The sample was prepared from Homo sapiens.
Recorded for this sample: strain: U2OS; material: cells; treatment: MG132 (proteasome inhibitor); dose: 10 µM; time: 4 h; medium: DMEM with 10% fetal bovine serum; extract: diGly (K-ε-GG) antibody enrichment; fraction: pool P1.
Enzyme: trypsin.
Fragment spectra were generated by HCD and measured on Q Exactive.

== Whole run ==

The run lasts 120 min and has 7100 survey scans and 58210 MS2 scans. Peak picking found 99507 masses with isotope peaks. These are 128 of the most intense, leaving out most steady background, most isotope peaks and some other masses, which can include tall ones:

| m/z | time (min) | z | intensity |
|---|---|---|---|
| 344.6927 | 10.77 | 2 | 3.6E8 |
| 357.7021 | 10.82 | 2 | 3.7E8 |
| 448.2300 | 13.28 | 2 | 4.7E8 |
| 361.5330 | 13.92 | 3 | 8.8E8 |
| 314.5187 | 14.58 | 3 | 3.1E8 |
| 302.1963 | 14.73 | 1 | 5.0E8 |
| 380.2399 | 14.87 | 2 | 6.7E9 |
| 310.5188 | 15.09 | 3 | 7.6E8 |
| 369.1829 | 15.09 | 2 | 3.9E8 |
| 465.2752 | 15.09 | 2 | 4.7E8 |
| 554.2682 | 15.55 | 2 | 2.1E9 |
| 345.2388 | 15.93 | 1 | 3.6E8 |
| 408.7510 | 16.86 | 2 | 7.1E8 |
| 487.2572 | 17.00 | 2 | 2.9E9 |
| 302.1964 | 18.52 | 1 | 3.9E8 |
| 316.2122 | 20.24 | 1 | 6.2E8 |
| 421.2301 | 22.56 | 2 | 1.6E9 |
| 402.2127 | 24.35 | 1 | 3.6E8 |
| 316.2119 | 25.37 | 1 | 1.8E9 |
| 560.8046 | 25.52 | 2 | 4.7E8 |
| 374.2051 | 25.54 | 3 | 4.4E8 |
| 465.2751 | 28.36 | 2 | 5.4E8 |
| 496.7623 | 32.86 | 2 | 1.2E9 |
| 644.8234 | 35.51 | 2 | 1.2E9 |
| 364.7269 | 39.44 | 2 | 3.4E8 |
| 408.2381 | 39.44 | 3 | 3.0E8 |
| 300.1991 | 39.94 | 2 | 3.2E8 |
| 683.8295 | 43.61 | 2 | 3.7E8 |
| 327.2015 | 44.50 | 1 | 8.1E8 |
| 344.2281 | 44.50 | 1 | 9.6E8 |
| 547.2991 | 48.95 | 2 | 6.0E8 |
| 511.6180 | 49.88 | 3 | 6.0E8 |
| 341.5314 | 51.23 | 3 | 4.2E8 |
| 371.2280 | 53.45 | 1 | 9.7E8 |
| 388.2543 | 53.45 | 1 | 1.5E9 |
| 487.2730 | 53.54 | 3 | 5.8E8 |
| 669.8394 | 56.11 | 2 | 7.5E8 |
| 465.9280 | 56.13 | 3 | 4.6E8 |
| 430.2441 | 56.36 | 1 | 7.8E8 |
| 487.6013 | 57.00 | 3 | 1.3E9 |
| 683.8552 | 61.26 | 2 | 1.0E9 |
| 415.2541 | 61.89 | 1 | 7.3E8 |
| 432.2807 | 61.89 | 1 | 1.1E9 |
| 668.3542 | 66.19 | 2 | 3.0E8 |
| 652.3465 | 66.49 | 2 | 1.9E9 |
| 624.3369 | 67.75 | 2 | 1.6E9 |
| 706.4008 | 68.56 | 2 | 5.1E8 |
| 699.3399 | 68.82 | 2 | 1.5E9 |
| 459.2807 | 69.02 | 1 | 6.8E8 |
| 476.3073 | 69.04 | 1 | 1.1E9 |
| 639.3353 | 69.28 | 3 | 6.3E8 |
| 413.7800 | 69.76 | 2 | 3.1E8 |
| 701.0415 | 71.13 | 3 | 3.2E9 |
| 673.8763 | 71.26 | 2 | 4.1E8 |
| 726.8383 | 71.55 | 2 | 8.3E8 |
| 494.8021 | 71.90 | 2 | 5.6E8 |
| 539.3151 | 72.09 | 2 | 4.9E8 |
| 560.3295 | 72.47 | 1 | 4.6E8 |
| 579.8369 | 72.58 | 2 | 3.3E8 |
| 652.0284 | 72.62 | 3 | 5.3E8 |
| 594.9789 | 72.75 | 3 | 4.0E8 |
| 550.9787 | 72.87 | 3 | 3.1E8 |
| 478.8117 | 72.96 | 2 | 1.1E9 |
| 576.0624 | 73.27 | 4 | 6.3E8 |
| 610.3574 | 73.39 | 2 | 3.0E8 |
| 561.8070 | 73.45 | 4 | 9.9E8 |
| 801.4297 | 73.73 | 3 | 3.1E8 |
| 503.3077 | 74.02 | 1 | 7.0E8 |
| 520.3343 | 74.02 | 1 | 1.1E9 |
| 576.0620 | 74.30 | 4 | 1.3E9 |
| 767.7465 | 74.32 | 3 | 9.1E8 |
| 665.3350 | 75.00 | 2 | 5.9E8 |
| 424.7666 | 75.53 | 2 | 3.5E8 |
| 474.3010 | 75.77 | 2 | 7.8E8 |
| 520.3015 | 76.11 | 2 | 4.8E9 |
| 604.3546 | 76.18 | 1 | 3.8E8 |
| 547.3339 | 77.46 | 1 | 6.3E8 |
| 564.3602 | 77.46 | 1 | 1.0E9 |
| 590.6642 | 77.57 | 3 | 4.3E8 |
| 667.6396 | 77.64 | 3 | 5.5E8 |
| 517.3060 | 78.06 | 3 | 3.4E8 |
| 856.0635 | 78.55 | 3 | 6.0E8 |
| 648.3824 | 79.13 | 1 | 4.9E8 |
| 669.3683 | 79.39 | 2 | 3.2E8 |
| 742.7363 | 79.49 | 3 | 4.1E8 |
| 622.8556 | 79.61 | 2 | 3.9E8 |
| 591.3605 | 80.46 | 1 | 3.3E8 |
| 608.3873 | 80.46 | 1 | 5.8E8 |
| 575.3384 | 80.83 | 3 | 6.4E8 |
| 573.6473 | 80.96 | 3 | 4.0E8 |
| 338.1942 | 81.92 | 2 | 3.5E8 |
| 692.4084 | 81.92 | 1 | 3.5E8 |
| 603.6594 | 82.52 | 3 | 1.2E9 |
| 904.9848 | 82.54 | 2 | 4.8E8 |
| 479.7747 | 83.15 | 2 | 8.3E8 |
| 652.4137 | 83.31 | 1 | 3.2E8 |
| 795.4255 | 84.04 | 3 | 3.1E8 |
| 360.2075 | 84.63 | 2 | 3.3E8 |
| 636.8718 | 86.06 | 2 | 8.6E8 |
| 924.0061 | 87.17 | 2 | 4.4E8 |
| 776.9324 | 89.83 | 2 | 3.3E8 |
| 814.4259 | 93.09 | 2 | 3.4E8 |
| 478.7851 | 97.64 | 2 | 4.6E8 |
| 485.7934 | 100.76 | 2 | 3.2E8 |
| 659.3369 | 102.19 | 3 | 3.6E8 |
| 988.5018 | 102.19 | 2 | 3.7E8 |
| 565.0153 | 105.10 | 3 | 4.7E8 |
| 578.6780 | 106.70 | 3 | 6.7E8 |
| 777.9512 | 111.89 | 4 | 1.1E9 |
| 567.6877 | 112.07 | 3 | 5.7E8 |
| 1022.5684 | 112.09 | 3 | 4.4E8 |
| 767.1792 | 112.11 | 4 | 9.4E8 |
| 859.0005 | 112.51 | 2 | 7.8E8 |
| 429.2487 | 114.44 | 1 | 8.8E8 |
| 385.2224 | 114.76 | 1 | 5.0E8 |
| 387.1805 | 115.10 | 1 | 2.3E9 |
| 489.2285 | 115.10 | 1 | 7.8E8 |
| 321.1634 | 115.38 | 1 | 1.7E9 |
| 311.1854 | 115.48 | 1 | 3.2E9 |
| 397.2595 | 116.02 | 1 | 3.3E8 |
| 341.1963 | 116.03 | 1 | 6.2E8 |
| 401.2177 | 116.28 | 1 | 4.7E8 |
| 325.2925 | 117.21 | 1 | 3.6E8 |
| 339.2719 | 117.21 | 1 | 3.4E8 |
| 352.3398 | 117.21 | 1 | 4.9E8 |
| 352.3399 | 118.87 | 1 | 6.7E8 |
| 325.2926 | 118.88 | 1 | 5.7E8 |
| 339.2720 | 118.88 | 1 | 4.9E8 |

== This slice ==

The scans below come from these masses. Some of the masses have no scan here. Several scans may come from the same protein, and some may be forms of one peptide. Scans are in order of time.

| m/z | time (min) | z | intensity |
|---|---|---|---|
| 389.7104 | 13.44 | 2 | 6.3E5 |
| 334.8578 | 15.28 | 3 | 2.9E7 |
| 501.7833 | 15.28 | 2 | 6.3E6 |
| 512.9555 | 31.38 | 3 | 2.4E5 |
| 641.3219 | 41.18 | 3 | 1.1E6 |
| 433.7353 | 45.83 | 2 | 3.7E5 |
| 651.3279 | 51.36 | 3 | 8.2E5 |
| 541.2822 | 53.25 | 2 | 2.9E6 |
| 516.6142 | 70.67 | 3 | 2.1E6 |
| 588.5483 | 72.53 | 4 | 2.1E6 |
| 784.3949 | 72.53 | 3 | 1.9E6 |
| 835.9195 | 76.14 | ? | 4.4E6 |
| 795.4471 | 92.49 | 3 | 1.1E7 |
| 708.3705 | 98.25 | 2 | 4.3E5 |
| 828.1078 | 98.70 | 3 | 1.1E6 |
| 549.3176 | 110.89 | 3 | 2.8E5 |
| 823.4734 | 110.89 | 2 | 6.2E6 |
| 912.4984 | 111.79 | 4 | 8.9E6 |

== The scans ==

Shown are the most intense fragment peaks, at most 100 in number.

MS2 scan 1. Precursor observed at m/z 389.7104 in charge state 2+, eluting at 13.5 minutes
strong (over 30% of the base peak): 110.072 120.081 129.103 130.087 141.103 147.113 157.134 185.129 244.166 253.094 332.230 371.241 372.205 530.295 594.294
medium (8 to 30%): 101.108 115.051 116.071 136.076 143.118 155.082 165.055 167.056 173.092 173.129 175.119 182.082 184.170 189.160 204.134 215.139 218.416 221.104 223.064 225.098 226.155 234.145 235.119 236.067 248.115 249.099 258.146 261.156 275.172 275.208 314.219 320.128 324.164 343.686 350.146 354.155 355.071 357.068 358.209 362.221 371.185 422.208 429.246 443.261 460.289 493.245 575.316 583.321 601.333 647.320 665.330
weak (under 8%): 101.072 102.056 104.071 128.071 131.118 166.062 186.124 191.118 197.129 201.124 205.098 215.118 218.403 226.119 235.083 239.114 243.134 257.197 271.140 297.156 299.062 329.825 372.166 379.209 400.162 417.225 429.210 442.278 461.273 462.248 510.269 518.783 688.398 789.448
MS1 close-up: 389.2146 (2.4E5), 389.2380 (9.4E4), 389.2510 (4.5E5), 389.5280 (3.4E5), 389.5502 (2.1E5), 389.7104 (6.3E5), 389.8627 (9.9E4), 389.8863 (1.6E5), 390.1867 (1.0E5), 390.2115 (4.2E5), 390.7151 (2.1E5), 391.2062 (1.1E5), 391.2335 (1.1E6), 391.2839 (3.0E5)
Assigned peaks:
129.103 y1-H2O
157.134 a2
147.113 y1
530.295 y6-CH4SO
185.129 b2
130.087 y1-NH3
594.294 y6
665.330 y7
601.333 y7-CH4SO
204.134 y2
275.172 y3
422.208 y4
493.245 y5
429.246 y5-CH4SO
358.209 y4-CH4SO
647.320 y7-H2O
258.146 y3-NH3
324.164 y7-H2O²⁺
320.128 int. TAM[Oxidation]
101.108 K immonium
186.124 y2-H2O
Best hit: LATAM[Oxidation]AGK, very strong

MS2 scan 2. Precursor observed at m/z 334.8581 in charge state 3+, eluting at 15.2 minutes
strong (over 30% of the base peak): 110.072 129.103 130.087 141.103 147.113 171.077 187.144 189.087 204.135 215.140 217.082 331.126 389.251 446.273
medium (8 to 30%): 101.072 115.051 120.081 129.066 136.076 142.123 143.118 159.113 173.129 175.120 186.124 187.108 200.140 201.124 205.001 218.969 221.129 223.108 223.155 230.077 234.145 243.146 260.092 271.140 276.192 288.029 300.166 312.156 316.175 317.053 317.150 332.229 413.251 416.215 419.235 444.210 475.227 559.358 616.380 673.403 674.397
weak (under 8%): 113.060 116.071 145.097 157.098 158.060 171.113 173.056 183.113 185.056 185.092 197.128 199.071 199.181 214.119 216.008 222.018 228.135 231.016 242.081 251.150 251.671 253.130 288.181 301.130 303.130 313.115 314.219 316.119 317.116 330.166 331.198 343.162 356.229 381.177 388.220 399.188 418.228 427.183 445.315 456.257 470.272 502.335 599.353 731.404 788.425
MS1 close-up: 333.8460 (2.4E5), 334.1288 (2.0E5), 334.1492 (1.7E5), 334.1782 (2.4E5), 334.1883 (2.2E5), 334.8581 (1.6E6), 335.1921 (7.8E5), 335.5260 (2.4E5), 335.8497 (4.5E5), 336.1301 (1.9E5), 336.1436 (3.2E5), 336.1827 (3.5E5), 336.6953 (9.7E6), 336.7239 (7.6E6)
Assigned peaks:
446.273 y3
129.103 y1-H2O
204.135 y2
187.144 a2
147.113 y1
130.087 y1-NH3
331.126 int. TDN
215.140 b2
186.124 y2-H2O
559.358 y4
673.403 y5
416.215 a4
444.210 b4
187.108 y2-NH3
413.251 int. IK[GG]G
312.156 b3-H2O
313.115 int. TDN-H2O
197.128 b2-H2O
470.272 int. NIK[GG]
330.166 b3
788.425 y6
427.183 b4-NH3
343.162 int. DNI
Best hit: ITDNIK[GG]GK, very strong

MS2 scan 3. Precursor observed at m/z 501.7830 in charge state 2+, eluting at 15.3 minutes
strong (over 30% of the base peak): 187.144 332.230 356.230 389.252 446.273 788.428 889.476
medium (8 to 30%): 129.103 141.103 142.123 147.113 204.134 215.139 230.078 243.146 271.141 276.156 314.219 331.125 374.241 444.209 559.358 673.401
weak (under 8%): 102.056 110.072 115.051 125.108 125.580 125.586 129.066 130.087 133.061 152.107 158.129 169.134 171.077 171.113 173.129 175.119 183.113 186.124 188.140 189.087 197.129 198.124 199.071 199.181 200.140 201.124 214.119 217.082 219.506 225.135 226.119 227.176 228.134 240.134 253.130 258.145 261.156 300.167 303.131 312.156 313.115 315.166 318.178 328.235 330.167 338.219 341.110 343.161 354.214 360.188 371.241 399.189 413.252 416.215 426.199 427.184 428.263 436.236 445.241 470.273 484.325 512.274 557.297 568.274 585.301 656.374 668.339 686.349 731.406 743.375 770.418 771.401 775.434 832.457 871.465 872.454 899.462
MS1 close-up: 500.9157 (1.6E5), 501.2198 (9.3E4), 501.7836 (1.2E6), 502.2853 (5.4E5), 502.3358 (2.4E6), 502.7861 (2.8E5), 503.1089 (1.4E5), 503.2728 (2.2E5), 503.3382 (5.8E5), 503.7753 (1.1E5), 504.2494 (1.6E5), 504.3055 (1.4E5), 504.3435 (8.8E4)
The same neutral mass as scan 2, in a different charge state and at about the same time. The peaks in common include scan 2's b3, b4, y1, y2, y3, y4, y5 and y6.
Assigned peaks:
446.273 y3
187.144 a2
889.476 y7
788.428 y6
215.139 b2
204.134 y2
673.401 y5
559.358 y4
129.103 y1-H2O
147.113 y1
331.125 int. TDN
444.209 b4
416.215 a4
197.129 b2-H2O
470.273 int. NIK[GG]
343.161 int. DNI
585.301 int. DNIK[GG]
130.087 y1-NH3
771.401 y6-NH3
428.263 y3-H2O
186.124 y2-H2O
872.454 y7-NH3
312.156 b3-H2O
871.465 y7-H2O
426.199 b4-H2O
445.241 y7²⁺
770.418 y6-H2O
656.374 y5-NH3
413.252 int. IK[GG]G
557.297 b5
330.167 b3
427.184 b4-NH3
313.115 int. TDN-H2O
436.236 y7-H2O²⁺
Best hit: ITDNIK[GG]GK, very strong

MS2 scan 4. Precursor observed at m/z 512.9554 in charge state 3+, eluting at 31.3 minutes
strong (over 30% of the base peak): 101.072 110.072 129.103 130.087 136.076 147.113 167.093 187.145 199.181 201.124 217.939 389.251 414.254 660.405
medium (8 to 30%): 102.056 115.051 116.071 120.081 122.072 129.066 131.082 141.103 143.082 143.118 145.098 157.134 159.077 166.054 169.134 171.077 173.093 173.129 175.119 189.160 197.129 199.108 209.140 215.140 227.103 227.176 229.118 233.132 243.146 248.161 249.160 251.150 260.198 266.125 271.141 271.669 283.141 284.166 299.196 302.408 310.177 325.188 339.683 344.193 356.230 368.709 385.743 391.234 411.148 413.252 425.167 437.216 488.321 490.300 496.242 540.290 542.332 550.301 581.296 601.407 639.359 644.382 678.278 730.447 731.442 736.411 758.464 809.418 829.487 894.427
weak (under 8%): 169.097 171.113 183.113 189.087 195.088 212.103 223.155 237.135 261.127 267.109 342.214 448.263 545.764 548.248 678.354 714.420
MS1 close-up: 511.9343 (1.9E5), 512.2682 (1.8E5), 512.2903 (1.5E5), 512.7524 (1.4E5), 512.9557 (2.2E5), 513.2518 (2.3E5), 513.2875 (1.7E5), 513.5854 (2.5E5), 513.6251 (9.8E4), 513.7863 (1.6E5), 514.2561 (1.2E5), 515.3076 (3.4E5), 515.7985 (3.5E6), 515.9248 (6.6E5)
Assigned peaks:
110.072 H immonium
129.103 y1-H2O
147.113 y1
130.087 y1-NH3
101.072 Q immonium
660.405 y5
102.056 E immonium
731.442 y6
143.118 a2
490.300 y3
413.252 int. GLK[GG]
437.216 b4
339.683 b6²⁺
248.161 y2
116.071 y2-NH3²⁺
550.301 b5
678.354 b6
171.113 b2
714.420 y6-NH3
Best hit: LGHELQQAGLK[GG]TK, very strong

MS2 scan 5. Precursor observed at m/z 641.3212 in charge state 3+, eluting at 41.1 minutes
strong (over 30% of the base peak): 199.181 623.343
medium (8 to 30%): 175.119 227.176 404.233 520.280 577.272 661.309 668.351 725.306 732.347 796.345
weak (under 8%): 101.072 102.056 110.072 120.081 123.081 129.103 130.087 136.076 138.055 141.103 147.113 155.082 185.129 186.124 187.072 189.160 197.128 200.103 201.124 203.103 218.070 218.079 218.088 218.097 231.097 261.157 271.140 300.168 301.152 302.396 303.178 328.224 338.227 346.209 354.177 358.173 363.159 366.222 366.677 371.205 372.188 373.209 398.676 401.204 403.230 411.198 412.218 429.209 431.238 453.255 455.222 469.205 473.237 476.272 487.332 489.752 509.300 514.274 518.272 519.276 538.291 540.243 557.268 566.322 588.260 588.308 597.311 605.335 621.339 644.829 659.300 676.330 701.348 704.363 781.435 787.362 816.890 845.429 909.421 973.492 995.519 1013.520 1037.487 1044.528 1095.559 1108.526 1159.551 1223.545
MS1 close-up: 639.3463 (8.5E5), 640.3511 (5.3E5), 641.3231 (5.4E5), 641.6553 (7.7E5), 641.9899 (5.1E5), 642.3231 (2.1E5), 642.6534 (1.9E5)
Assigned peaks:
199.181 a2
732.347 y6-CH4SO
796.345 y6
227.176 b2
175.119 y1
661.309 y5-CH4SO
725.306 y5
303.178 y2
431.238 y3
473.237 int. TEK[GG]
909.421 y7
845.429 y7-CH4SO
101.072 Q immonium
1159.551 y10-CH4SO
557.268 int. K[GG]DAQ
366.677 y6-CH4SO²⁺
429.209 int. K[GG]DA
328.224 b3
514.274 y4-CH4SO
363.159 y5²⁺
973.492 y8-CH4SO
455.222 y7²⁺
398.676 y6²⁺
1037.487 y8
102.056 E immonium
588.260 int. TEK[GG]D
1013.520 b8
1044.528 y9-CH4SO
1223.545 y10
995.519 b8-H2O
1108.526 y9
Best hit: LLTEK[GG]DAQIAM[Oxidation]M[Oxidation]QQR, very strong

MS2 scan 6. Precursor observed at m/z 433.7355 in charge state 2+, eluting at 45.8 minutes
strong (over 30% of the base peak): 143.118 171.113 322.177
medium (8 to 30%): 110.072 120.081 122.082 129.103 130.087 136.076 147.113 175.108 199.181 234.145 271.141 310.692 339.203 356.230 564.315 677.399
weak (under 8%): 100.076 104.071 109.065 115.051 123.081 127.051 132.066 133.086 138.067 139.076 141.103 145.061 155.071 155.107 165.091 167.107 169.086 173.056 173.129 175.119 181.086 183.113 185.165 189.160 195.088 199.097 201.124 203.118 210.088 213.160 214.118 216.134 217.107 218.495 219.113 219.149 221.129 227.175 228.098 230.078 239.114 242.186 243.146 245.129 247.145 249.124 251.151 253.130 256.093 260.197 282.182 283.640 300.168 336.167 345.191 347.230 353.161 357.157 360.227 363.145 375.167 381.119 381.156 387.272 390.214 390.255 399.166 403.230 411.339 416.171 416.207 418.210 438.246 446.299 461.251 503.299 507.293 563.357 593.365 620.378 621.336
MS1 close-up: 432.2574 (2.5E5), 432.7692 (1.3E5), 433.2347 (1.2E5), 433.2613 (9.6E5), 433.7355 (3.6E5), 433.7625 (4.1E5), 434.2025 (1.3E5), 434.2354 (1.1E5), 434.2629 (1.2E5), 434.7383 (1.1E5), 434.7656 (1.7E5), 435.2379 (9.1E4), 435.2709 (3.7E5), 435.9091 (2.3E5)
Assigned peaks:
120.081 F immonium
129.103 y1-H2O
234.145 y2
147.113 y1
130.087 y1-NH3
446.299 y4
347.230 y3
593.365 y5
216.134 y2-H2O
173.056 b2
145.061 a2
256.093 b3-H2O
Best hit: DGTFVISK, strong

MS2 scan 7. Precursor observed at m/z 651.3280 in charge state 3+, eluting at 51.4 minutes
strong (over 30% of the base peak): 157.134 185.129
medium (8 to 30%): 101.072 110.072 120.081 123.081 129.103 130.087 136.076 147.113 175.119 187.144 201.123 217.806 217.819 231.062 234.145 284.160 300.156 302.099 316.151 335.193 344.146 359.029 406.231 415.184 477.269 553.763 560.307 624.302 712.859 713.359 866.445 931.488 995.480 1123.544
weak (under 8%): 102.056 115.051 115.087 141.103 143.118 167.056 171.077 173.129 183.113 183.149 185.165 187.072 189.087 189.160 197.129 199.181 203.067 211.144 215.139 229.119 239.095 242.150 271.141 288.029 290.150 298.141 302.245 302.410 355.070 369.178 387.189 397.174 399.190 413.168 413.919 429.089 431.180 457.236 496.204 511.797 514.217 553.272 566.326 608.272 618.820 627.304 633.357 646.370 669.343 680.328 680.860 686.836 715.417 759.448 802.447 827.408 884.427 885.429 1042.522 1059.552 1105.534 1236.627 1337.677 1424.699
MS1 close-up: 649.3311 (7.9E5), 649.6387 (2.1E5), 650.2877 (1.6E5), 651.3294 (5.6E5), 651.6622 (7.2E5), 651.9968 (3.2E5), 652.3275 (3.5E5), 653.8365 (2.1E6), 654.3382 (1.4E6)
Assigned peaks:
157.134 a2
185.129 b2
335.193 y3
129.103 y1-H2O
147.113 y1
234.145 y2
302.099 int. ADD
201.123 int. LS
1123.544 y9
995.480 y8
344.146 int. DDL
477.269 y5
624.302 y6
130.087 y1-NH3
406.231 y4
866.445 y7
415.184 b4
713.359 y12²⁺ M+1
553.763 y9-NH3²⁺
101.072 Q immonium
560.307 y6-CH4SO
187.144 int. TL-CO
316.151 int. DLS
231.062 int. DD
300.156 b3
931.488 y8-CH4SO
712.859 y12²⁺
1059.552 y9-CH4SO
298.141 int. DLS-H2O
102.056 E immonium
802.447 y7-CH4SO
229.119 int. DL
171.077 int. ST-H2O
187.072 int. AD
387.189 a4
189.087 int. ST
1236.627 y10
215.139 int. TL
242.150 int. LQ
680.860 y12-CH4SO²⁺
183.113 int. LS-H2O
397.174 b4-H2O
197.129 int. TL-H2O
618.820 y10²⁺
1337.677 y11
553.272 y9-H2O²⁺
173.129 int. LS-CO
431.180 int. DDLS
203.067 int. DD-CO
669.343 y11²⁺
1424.699 y12
884.427 y15²⁺
1105.534 y9-H2O
Best hit: LADDLSTLQEK[GG]M[Oxidation]AATSK, very strong

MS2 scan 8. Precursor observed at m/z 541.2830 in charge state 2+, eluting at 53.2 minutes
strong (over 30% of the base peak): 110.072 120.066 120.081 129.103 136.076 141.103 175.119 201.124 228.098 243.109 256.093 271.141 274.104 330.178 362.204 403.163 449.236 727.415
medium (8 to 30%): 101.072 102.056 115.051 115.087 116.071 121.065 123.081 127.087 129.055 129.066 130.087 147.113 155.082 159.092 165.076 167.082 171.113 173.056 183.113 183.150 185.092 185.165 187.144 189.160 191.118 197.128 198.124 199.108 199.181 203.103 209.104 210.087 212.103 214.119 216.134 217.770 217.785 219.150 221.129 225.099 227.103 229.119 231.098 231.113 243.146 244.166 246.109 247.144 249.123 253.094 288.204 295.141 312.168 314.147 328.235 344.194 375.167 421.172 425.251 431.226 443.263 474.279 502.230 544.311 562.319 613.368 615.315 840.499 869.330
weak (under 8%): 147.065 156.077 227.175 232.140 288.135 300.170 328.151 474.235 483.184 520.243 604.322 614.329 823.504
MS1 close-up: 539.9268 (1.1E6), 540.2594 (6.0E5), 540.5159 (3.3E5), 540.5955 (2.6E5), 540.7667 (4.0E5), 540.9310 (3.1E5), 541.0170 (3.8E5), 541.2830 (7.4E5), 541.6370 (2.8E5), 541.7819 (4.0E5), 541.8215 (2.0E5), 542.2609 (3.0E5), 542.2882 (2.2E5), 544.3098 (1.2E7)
Against scan 6, the neutral mass is about 215.10 Da heavier. The peaks in common include scan 6's b2. Moved by the same mass: that scan's y1 to 362.204 (y2 here), y2 to 449.236 (y3 here), y3 to 562.319 (y4 here).
Assigned peaks:
120.081 F immonium
256.093 b3-H2O
274.104 b3
449.236 y3
362.204 y2
120.066 y1
403.163 b4-H2O
102.056 y1-H2O
431.226 y3-H2O
443.263 int. ISK[GG]
502.230 b5-H2O
425.251 int. ISK[GG]-H2O
173.056 b2
246.109 a3
421.172 b4
562.319 y4
544.311 y4-H2O
344.194 y2-H2O
615.315 b6-H2O
520.243 b5
Best hit: DGTFVISK[GG]T, very strong

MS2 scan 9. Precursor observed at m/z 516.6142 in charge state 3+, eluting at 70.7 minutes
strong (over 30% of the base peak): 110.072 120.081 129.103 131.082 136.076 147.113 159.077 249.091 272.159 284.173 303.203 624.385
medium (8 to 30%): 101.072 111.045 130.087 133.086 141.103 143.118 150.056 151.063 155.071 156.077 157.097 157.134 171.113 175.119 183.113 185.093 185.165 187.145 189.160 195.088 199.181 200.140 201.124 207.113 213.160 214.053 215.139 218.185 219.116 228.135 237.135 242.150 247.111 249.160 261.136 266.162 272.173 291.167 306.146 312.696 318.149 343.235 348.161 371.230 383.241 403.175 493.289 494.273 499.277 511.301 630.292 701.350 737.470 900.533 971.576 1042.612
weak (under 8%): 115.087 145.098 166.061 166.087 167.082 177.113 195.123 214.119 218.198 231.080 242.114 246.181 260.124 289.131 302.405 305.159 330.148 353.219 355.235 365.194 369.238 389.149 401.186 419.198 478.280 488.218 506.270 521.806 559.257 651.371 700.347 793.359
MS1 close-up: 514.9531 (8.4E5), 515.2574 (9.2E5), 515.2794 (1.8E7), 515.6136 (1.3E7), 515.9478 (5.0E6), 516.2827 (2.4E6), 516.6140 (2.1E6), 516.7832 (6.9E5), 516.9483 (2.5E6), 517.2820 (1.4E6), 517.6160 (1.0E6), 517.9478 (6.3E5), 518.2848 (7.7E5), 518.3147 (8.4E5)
Assigned peaks:
136.076 Y immonium
131.082 a2
110.072 H immonium
624.385 y5
129.103 y1-H2O
159.077 b2
284.173 y2
147.113 y1
249.091 int. TM[Oxidation]
511.301 y4
266.162 y2-H2O
130.087 y1-NH3
737.470 y6
383.241 y3
219.116 int. M[Oxidation]V-CO
900.533 y7
247.111 int. M[Oxidation]V
493.289 y4-H2O
237.135 int. VH
242.150 int. IQ
494.273 y4-NH3
630.292 b7-H2O
348.161 int. TM[Oxidation]V
971.576 y8
143.118 int. VA-CO
318.149 int. M[Oxidation]VA
228.135 int. QV
171.113 int. VA
101.072 Q immonium
1042.612 y9
200.140 int. QV-CO
312.696 y5²⁺
306.146 int. AAY
389.149 b4-H2O
365.194 int. QVH
419.198 int. ATM[Oxidation]V
242.114 b3-H2O
231.080 int. TM[Oxidation]-H2O
793.359 b8-H2O
488.218 b5-H2O
559.257 b6-H2O
478.280 int. IQVH
355.235 int. LIQ
521.806 y9²⁺
260.124 b3
330.148 int. TM[Oxidation]V-H2O
369.238 y6²⁺
Best hit: SATM[Oxidation]VAAYLIQVHK, very strong

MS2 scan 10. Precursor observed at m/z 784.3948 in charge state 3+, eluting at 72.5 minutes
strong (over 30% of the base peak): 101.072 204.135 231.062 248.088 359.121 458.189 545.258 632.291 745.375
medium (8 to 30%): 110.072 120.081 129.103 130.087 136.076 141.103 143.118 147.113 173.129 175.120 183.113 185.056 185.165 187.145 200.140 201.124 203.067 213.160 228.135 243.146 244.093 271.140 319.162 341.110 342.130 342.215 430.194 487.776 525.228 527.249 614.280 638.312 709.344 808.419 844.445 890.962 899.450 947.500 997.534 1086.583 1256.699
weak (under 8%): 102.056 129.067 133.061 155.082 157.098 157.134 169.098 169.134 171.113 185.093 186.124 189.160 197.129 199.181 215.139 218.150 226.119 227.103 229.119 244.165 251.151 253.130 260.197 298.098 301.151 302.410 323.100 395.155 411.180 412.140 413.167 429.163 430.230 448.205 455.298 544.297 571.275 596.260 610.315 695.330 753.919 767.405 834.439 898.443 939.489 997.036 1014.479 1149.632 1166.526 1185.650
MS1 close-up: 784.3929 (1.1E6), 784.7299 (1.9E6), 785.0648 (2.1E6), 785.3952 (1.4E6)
Assigned peaks:
359.121 b3
545.258 y5
101.072 Q immonium
632.291 y6
231.062 b2
204.135 y2
745.375 y7
458.189 b4
110.072 H immonium
129.103 y1-H2O
844.445 y8
319.162 y3
203.067 a2
947.500 y16²⁺
147.113 y1
213.160 int. VL
185.165 int. VL-CO
342.215 int. VK[GG]
244.093 int. DQ
341.110 b3-H2O
200.140 int. QV-CO
342.130 int. PED
430.194 y4-H2O
527.249 y5-H2O
183.113 int. LS-H2O
228.135 int. QV
525.228 int. LNC[Carbamidomethyl]H
1256.699 y11
1086.583 y9
614.280 y6-H2O
143.118 int. AV-CO
201.124 int. LS
997.534 y17²⁺ M+1
890.962 y15²⁺
130.087 y1-NH3
173.129 int. LS-CO
227.103 int. PE
171.113 int. AV
429.163 int. SPED
455.298 int. K[GG]VL
412.140 int. NC[Carbamidomethyl]H
1185.650 y10
102.056 E immonium
251.151 int. HL
298.098 int. C[Carbamidomethyl]H
997.036 y17²⁺
186.124 y2-H2O
753.919 y13²⁺
185.093 int. SP
1166.526 b10
411.180 int. C[Carbamidomethyl]HL
571.275 b5
448.205 y4
301.151 y3-H2O
157.098 int. SP-CO
Best hit: DDQVLNC[Carbamidomethyl]HLAVK[GG]VLSPEDGK, very strong

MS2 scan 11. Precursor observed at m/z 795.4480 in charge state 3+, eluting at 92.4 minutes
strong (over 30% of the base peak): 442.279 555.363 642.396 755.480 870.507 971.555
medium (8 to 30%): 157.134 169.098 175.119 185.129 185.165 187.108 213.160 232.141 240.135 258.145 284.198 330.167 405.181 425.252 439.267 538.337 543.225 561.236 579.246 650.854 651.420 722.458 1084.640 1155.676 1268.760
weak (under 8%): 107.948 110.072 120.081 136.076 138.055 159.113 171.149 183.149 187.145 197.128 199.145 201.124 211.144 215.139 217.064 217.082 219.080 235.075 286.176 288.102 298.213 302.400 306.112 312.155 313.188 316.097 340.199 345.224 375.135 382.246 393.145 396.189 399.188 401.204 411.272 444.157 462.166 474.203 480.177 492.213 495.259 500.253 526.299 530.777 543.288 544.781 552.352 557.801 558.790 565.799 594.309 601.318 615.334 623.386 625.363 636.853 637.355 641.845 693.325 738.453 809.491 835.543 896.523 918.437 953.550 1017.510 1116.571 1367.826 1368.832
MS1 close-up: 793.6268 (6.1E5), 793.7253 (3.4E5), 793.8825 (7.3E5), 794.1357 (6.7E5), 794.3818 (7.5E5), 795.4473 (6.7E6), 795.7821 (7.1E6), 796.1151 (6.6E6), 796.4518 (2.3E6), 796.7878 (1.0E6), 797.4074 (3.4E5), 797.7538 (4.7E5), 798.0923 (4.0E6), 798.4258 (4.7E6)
Assigned peaks:
442.279 y4
971.555 y9
642.396 y6
755.480 y7
870.507 y8
555.363 y5
1084.640 y10
722.458 int. PK[GG]VVLA
1155.676 y11
538.337 y5-NH3
425.252 y4-NH3
439.267 int. PK[GG]V
405.181 b4
185.129 int. LA
240.135 b3-H2O
561.236 b6-H2O
157.134 int. LA-CO
651.420 int. PK[GG]VVL
175.119 y1
213.160 int. VL
579.246 b6
1268.760 y12
232.141 y2
258.145 b3
185.165 int. VL-CO
650.854 b12²⁺
187.108 b2
169.098 b2-H2O
330.167 int. ITD
284.198 int. VLA
306.112 int. SAM[Oxidation]
199.145 int. VV
215.139 int. IT
219.080 int. AM[Oxidation]
1017.510 b9
615.334 b11²⁺
393.145 int. SAM[Oxidation]S
159.113 a2
171.149 int. VV-CO
1116.571 b10
340.199 int. PK[GG]
474.203 b5-H2O
183.149 int. LP-CO
211.144 int. LP
492.213 b5
217.082 int. TD
918.437 b8
201.124 int. LS
953.550 y9-H2O
187.145 int. IT-CO
625.363 y6-NH3
641.845 b12-H2O²⁺
401.204 int. AITD
312.155 int. ITD-H2O
288.102 int. SAM[Oxidation]-H2O
235.075 int. M[Oxidation]S
286.176 int. AIT
197.128 int. IT-H2O
500.253 b9-H2O²⁺
313.188 y6-NH3²⁺
1368.832 y13 M+1
738.453 y7-NH3
526.299 int. SPK[GG]V
345.224 y3
217.064 int. M[Oxidation]S-H2O
558.790 b10²⁺
1367.826 y13
298.213 int. LAI
Best hit: VSAM[Oxidation]SSPK[GG]VVLAITDLSLPLGR, very strong

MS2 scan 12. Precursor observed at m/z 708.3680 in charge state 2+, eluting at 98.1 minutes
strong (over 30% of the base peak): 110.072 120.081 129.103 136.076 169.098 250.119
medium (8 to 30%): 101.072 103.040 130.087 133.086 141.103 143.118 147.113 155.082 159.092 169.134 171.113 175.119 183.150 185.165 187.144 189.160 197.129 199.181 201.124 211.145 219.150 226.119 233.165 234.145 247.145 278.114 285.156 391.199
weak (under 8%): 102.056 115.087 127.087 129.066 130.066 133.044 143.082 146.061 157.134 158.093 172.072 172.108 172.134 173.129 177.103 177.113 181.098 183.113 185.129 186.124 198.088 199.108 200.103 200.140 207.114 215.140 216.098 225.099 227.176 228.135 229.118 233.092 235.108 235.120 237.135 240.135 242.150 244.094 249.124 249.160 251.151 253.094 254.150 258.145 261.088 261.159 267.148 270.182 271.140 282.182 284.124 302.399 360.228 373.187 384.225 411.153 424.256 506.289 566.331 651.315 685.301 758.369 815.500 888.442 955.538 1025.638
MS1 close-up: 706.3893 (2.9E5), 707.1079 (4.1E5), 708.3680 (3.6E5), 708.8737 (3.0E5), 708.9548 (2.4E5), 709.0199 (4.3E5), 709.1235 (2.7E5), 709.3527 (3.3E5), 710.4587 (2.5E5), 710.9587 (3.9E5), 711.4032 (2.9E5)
Assigned peaks: no assignments
Best hit: unidentified

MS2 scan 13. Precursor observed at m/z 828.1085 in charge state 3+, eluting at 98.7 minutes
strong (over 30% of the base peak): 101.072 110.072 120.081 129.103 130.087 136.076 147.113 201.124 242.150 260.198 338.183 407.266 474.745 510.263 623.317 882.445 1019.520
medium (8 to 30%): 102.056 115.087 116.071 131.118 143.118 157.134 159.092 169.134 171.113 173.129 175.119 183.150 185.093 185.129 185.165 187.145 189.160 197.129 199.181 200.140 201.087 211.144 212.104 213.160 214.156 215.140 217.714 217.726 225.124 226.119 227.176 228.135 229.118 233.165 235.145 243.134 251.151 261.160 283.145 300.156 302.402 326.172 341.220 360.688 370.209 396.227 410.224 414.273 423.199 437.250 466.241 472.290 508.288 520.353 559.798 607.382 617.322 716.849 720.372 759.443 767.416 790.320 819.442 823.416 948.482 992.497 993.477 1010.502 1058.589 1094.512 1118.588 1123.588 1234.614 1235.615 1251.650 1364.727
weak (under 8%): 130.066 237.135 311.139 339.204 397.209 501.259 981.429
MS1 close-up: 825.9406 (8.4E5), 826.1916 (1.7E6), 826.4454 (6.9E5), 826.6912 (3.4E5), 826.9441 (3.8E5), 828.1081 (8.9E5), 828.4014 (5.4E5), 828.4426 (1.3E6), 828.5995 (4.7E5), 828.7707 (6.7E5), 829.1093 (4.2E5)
Assigned peaks:
120.081 F immonium
474.745 b9²⁺
510.263 b10²⁺
110.072 H immonium
147.113 y1
242.150 int. LQ
1019.520 b10
407.266 y3
201.124 b2
623.317 b6
101.072 Q immonium
130.087 y1-NH3
129.103 y1-H2O
338.183 b3
260.198 y2
882.445 y7
1010.502 y8
197.129 int. PV
1118.588 b11
229.118 int. VE
819.442 b8
1123.588 y9
233.165 int. IF-CO
102.056 E immonium
143.118 int. VA-CO
169.134 int. PV-CO
360.688 b7²⁺
948.482 b9
767.416 y6
437.250 b4
720.372 b7
261.160 int. IF
559.798 b11²⁺
326.172 int. PVE
185.165 int. VL-CO
171.113 int. VA
410.224 b8²⁺
213.160 int. VL
508.288 b5
423.199 int. HVAD
993.477 y8-NH3
173.129 a2
617.322 y10-H2O²⁺
1364.727 y11
520.353 y4
214.156 int. LQ-CO
201.087 int. EA
251.151 int. LH
1235.615 y10-NH3 M+1
1234.614 y10-NH3
1251.650 y10
341.220 int. VLQ
607.382 y5
370.209 int. QLQ
300.156 int. VEA
992.497 y8-H2O
397.209 int. PVEA
237.135 int. HV
501.259 b10-H2O²⁺
Best hit: SLHVADPVEAVLQLQDC[Carbamidomethyl]SIFIK, very strong

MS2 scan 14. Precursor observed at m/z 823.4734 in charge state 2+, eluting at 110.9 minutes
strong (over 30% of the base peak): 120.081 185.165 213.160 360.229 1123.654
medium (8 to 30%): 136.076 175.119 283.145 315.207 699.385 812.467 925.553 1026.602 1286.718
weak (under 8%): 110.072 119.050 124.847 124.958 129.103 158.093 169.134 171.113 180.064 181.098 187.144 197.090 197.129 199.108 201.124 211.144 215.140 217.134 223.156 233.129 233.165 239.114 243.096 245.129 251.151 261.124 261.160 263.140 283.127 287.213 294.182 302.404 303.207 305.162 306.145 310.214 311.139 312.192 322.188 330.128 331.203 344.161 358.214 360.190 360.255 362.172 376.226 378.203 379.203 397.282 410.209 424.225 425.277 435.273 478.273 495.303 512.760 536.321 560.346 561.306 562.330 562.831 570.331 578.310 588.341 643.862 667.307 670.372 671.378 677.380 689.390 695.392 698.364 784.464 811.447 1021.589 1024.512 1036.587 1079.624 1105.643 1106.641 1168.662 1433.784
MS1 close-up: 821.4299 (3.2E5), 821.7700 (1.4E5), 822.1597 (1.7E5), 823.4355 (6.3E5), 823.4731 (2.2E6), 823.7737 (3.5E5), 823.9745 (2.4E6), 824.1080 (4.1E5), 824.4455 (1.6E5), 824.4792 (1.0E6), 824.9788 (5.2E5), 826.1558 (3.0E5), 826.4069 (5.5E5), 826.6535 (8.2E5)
Assigned peaks:
213.160 b2
1123.654 y9
120.081 F immonium
185.165 a2
360.229 b3
136.076 Y immonium
283.145 int. FY-CO
699.385 y5
812.467 y6
925.553 y7
1026.602 y8
1286.718 y10
175.119 y1
294.182 int. PTL-H2O
312.192 int. PTL
536.321 y4
261.160 int. LF
199.108 int. PT
1433.784 y11
181.098 int. PT-H2O
311.139 int. FY
562.831 y9²⁺ M+1
562.330 y9²⁺
171.113 int. PT-CO
233.165 int. LF-CO
425.277 int. PTLL
1106.641 y9-H2O M+1
322.188 y2
1105.643 y9-H2O
435.273 y3
261.124 int. YP
233.129 int. YP-CO
187.144 int. TL-CO
197.129 int. TL-H2O
215.140 int. TL
424.225 int. LFY
305.162 y2-NH3
588.341 int. PTLLY
643.862 y10²⁺
344.161 int. YPT-H2O
362.172 int. YPT
378.203 int. LYT
360.190 int. LYT-H2O
158.093 y1-NH3
689.390 int. PTLLYT
Best hit: VLFYPTLLYTLFR, very strong

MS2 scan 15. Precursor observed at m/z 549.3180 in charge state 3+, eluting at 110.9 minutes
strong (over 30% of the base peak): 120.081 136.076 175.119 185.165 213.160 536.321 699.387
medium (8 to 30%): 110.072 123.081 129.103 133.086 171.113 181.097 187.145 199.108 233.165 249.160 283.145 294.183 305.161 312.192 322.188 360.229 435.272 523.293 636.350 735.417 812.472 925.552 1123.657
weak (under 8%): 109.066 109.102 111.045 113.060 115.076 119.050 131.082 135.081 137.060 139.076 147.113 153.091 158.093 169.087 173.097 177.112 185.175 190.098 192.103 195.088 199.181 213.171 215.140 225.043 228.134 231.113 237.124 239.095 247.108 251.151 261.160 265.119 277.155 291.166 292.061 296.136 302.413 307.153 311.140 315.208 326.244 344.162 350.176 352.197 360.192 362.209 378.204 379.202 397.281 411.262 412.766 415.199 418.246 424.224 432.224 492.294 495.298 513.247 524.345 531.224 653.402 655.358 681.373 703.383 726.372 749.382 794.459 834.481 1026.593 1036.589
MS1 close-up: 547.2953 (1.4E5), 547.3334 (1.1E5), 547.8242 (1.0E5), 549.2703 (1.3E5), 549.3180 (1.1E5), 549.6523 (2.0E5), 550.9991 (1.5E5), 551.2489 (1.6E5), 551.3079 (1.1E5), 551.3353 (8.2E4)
The same neutral mass as scan 14, at another charge and at about the same time. Recurring here: scan 14's y2, y3, y4, y5, y6, y7, y8 and y9.
Assigned peaks:
136.076 Y immonium
699.387 y5
536.321 y4
185.165 a2
120.081 F immonium
213.160 b2
175.119 y1
812.472 y6
360.229 b3
435.272 y3
283.145 int. FY-CO
322.188 y2
181.097 int. PT-H2O
294.183 int. PTL-H2O
305.161 y2-NH3
312.192 int. PTL
187.145 int. TL-CO
199.108 int. PT
171.113 int. PT-CO
1123.657 y9
925.552 y7
233.165 int. LF-CO
249.160 int. LY-CO
523.293 b4
311.140 int. FY
681.373 y5-H2O
261.160 int. LF
158.093 y1-NH3
237.124 int. YT-CO
215.140 int. TL
495.298 a4
265.119 int. YT
424.224 int. LFY
378.204 int. LYT
703.383 b6-H2O
360.192 int. LYT-H2O
418.246 y3-NH3
277.155 int. LY
834.481 b7
1026.593 y8
794.459 y6-H2O
362.209 int. TLF
247.108 int. YT-H2O
Best hit: VLFYPTLLYTLFR, very strong

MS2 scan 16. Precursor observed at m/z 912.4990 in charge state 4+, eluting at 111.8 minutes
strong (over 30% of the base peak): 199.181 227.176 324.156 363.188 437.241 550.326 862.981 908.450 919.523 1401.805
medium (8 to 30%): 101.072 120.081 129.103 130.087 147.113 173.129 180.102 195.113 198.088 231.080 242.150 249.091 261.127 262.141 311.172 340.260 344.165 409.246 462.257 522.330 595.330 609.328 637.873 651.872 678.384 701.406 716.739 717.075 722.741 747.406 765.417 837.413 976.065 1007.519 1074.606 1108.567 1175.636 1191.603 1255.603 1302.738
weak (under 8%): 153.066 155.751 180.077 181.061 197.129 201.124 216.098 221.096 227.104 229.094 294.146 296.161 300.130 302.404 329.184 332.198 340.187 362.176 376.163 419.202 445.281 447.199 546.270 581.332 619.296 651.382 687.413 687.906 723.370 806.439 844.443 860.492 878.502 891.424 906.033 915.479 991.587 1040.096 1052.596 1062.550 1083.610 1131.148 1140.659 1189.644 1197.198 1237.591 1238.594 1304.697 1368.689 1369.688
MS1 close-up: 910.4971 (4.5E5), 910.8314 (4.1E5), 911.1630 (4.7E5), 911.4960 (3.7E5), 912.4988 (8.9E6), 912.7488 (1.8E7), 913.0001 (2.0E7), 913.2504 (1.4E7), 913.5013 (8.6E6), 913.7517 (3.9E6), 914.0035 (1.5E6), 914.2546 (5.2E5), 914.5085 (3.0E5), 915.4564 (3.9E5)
Assigned peaks:
1401.805 b13
437.241 int. PPEI
908.450 y8
919.523 b17²⁺
363.188 y3
227.176 b2
324.156 int. PPE
550.326 int. PPEII
862.981 b16²⁺
199.181 a2
198.088 int. QS-H2O
701.406 b13²⁺
976.065 b18²⁺
837.413 y7
1108.567 y10
262.141 y2
1007.519 y9
311.172 int. IQS-H2O
147.113 y1
462.257 y4
1074.606 b20-H2O²⁺
678.384 int. PPEIIQ
231.080 int. M[Oxidation]T-H2O
344.165 int. LM[Oxidation]T-H2O
651.872 b12²⁺
1255.603 y11
173.129 int. SL-CO
101.072 Q immonium
242.150 int. IQ
1302.738 b12
340.260 b3
595.330 b11²⁺
129.103 y1-H2O
130.087 y1-NH3
1191.603 y11-CH4SO
249.091 int. M[Oxidation]T
609.328 y5
261.127 int. LM[Oxidation]
195.113 int. PP
120.081 F immonium
722.741 b20³⁺
201.124 int. SL
216.098 int. QS
723.370 y6
581.332 int. PEIIQ
1131.148 b21-H2O²⁺
1040.096 b19²⁺
376.163 int. NNF
447.199 int. ANNF
1189.644 b11
300.130 int. ANN
329.184 int. IQS
1083.610 b20²⁺
1304.697 y12-CH4SO
546.270 y10-NH3²⁺
619.296 y11-H2O²⁺
445.281 int. LLFA
296.161 y5-H2O²⁺
362.176 int. LM[Oxidation]T
227.104 int. PE
229.094 int. NN
197.129 int. VP
1238.594 y11-H2O M+1
891.424 y8-NH3
1369.688 y12 M+1
1368.689 y12
340.187 int. PEI
221.096 int. M[Oxidation]T-CO
1237.591 y11-H2O
332.198 int. LFA
1052.596 b10
Best hit: ILLFAAQASHHLVPPEIIQSLLM[Oxidation]TVANNFVTDK, very strong

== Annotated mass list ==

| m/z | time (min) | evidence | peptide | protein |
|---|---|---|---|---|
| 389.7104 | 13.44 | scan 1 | LATAM[Oxidation]AGK | SDAD1 |
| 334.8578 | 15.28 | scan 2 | ITDNIK[GG]GK | MED24 |
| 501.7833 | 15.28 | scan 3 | ITDNIK[GG]GK | MED24 |
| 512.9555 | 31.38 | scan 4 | LGHELQQAGLK[GG]TK | NUMA1 |
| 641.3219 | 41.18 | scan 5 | LLTEK[GG]DAQIAM[Oxidation]M[Oxidation]QQR | NUMA1 |
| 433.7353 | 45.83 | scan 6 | DGTFVISK | PTPMT1 |
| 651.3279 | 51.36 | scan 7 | LADDLSTLQEK[GG]M[Oxidation]AATSK | NUMA1 |
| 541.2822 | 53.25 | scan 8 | DGTFVISK[GG]T | PTPMT1 |
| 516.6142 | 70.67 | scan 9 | SATM[Oxidation]VAAYLIQVHK | PTPMT1 |
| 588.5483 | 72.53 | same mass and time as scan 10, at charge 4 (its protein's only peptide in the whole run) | DDQVLNC[Carbamidomethyl]HLAVK[GG]VLSPEDGK | NUS1 (rests on one peptide) |
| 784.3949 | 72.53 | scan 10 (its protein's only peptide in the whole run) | DDQVLNC[Carbamidomethyl]HLAVK[GG]VLSPEDGK | NUS1 (rests on one peptide) |
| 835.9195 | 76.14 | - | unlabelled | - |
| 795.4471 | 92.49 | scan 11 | VSAM[Oxidation]SSPK[GG]VVLAITDLSLPLGR | MED24 |
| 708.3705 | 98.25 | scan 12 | unlabelled | - |
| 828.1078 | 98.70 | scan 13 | SLHVADPVEAVLQLQDC[Carbamidomethyl]SIFIK | NUMA1 |
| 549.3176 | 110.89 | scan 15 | VLFYPTLLYTLFR | PTPMT1 |
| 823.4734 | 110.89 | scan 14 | VLFYPTLLYTLFR | PTPMT1 |
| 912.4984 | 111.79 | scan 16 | ILLFAAQASHHLVPPEIIQSLLM[Oxidation]TVANNFVTDK | SDAD1 |

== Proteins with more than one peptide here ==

- Scans 1 and 16: 2 peptides of Protein SDA1 homolog (SDAD1, Q9NVU7). These scans cover residues 353-385 and 614-621 of its 687 residues.
- Scans 2, 3 and 11: 2 peptides of Mediator of RNA polymerase II transcription subunit 24 (MED24, O75448). These scans cover residues 605-612 and 958-979 of its 989 residues.
- Scans 4, 5, 7 and 13: 4 peptides of Nuclear mitotic apparatus protein 1 (NUMA1, Q14980). These scans cover residues 17-38, 243-257, 898-914 and 1655-1667 of its 2115 residues.
- Scans 6, 8, 9, 14 and 15: 4 peptides of Phosphatidylglycerophosphatase and protein-tyrosine phosphatase 1 (PTPMT1, Q8WUK0). These scans cover residues 14-26, 139-152 and 193-201 of its 201 residues.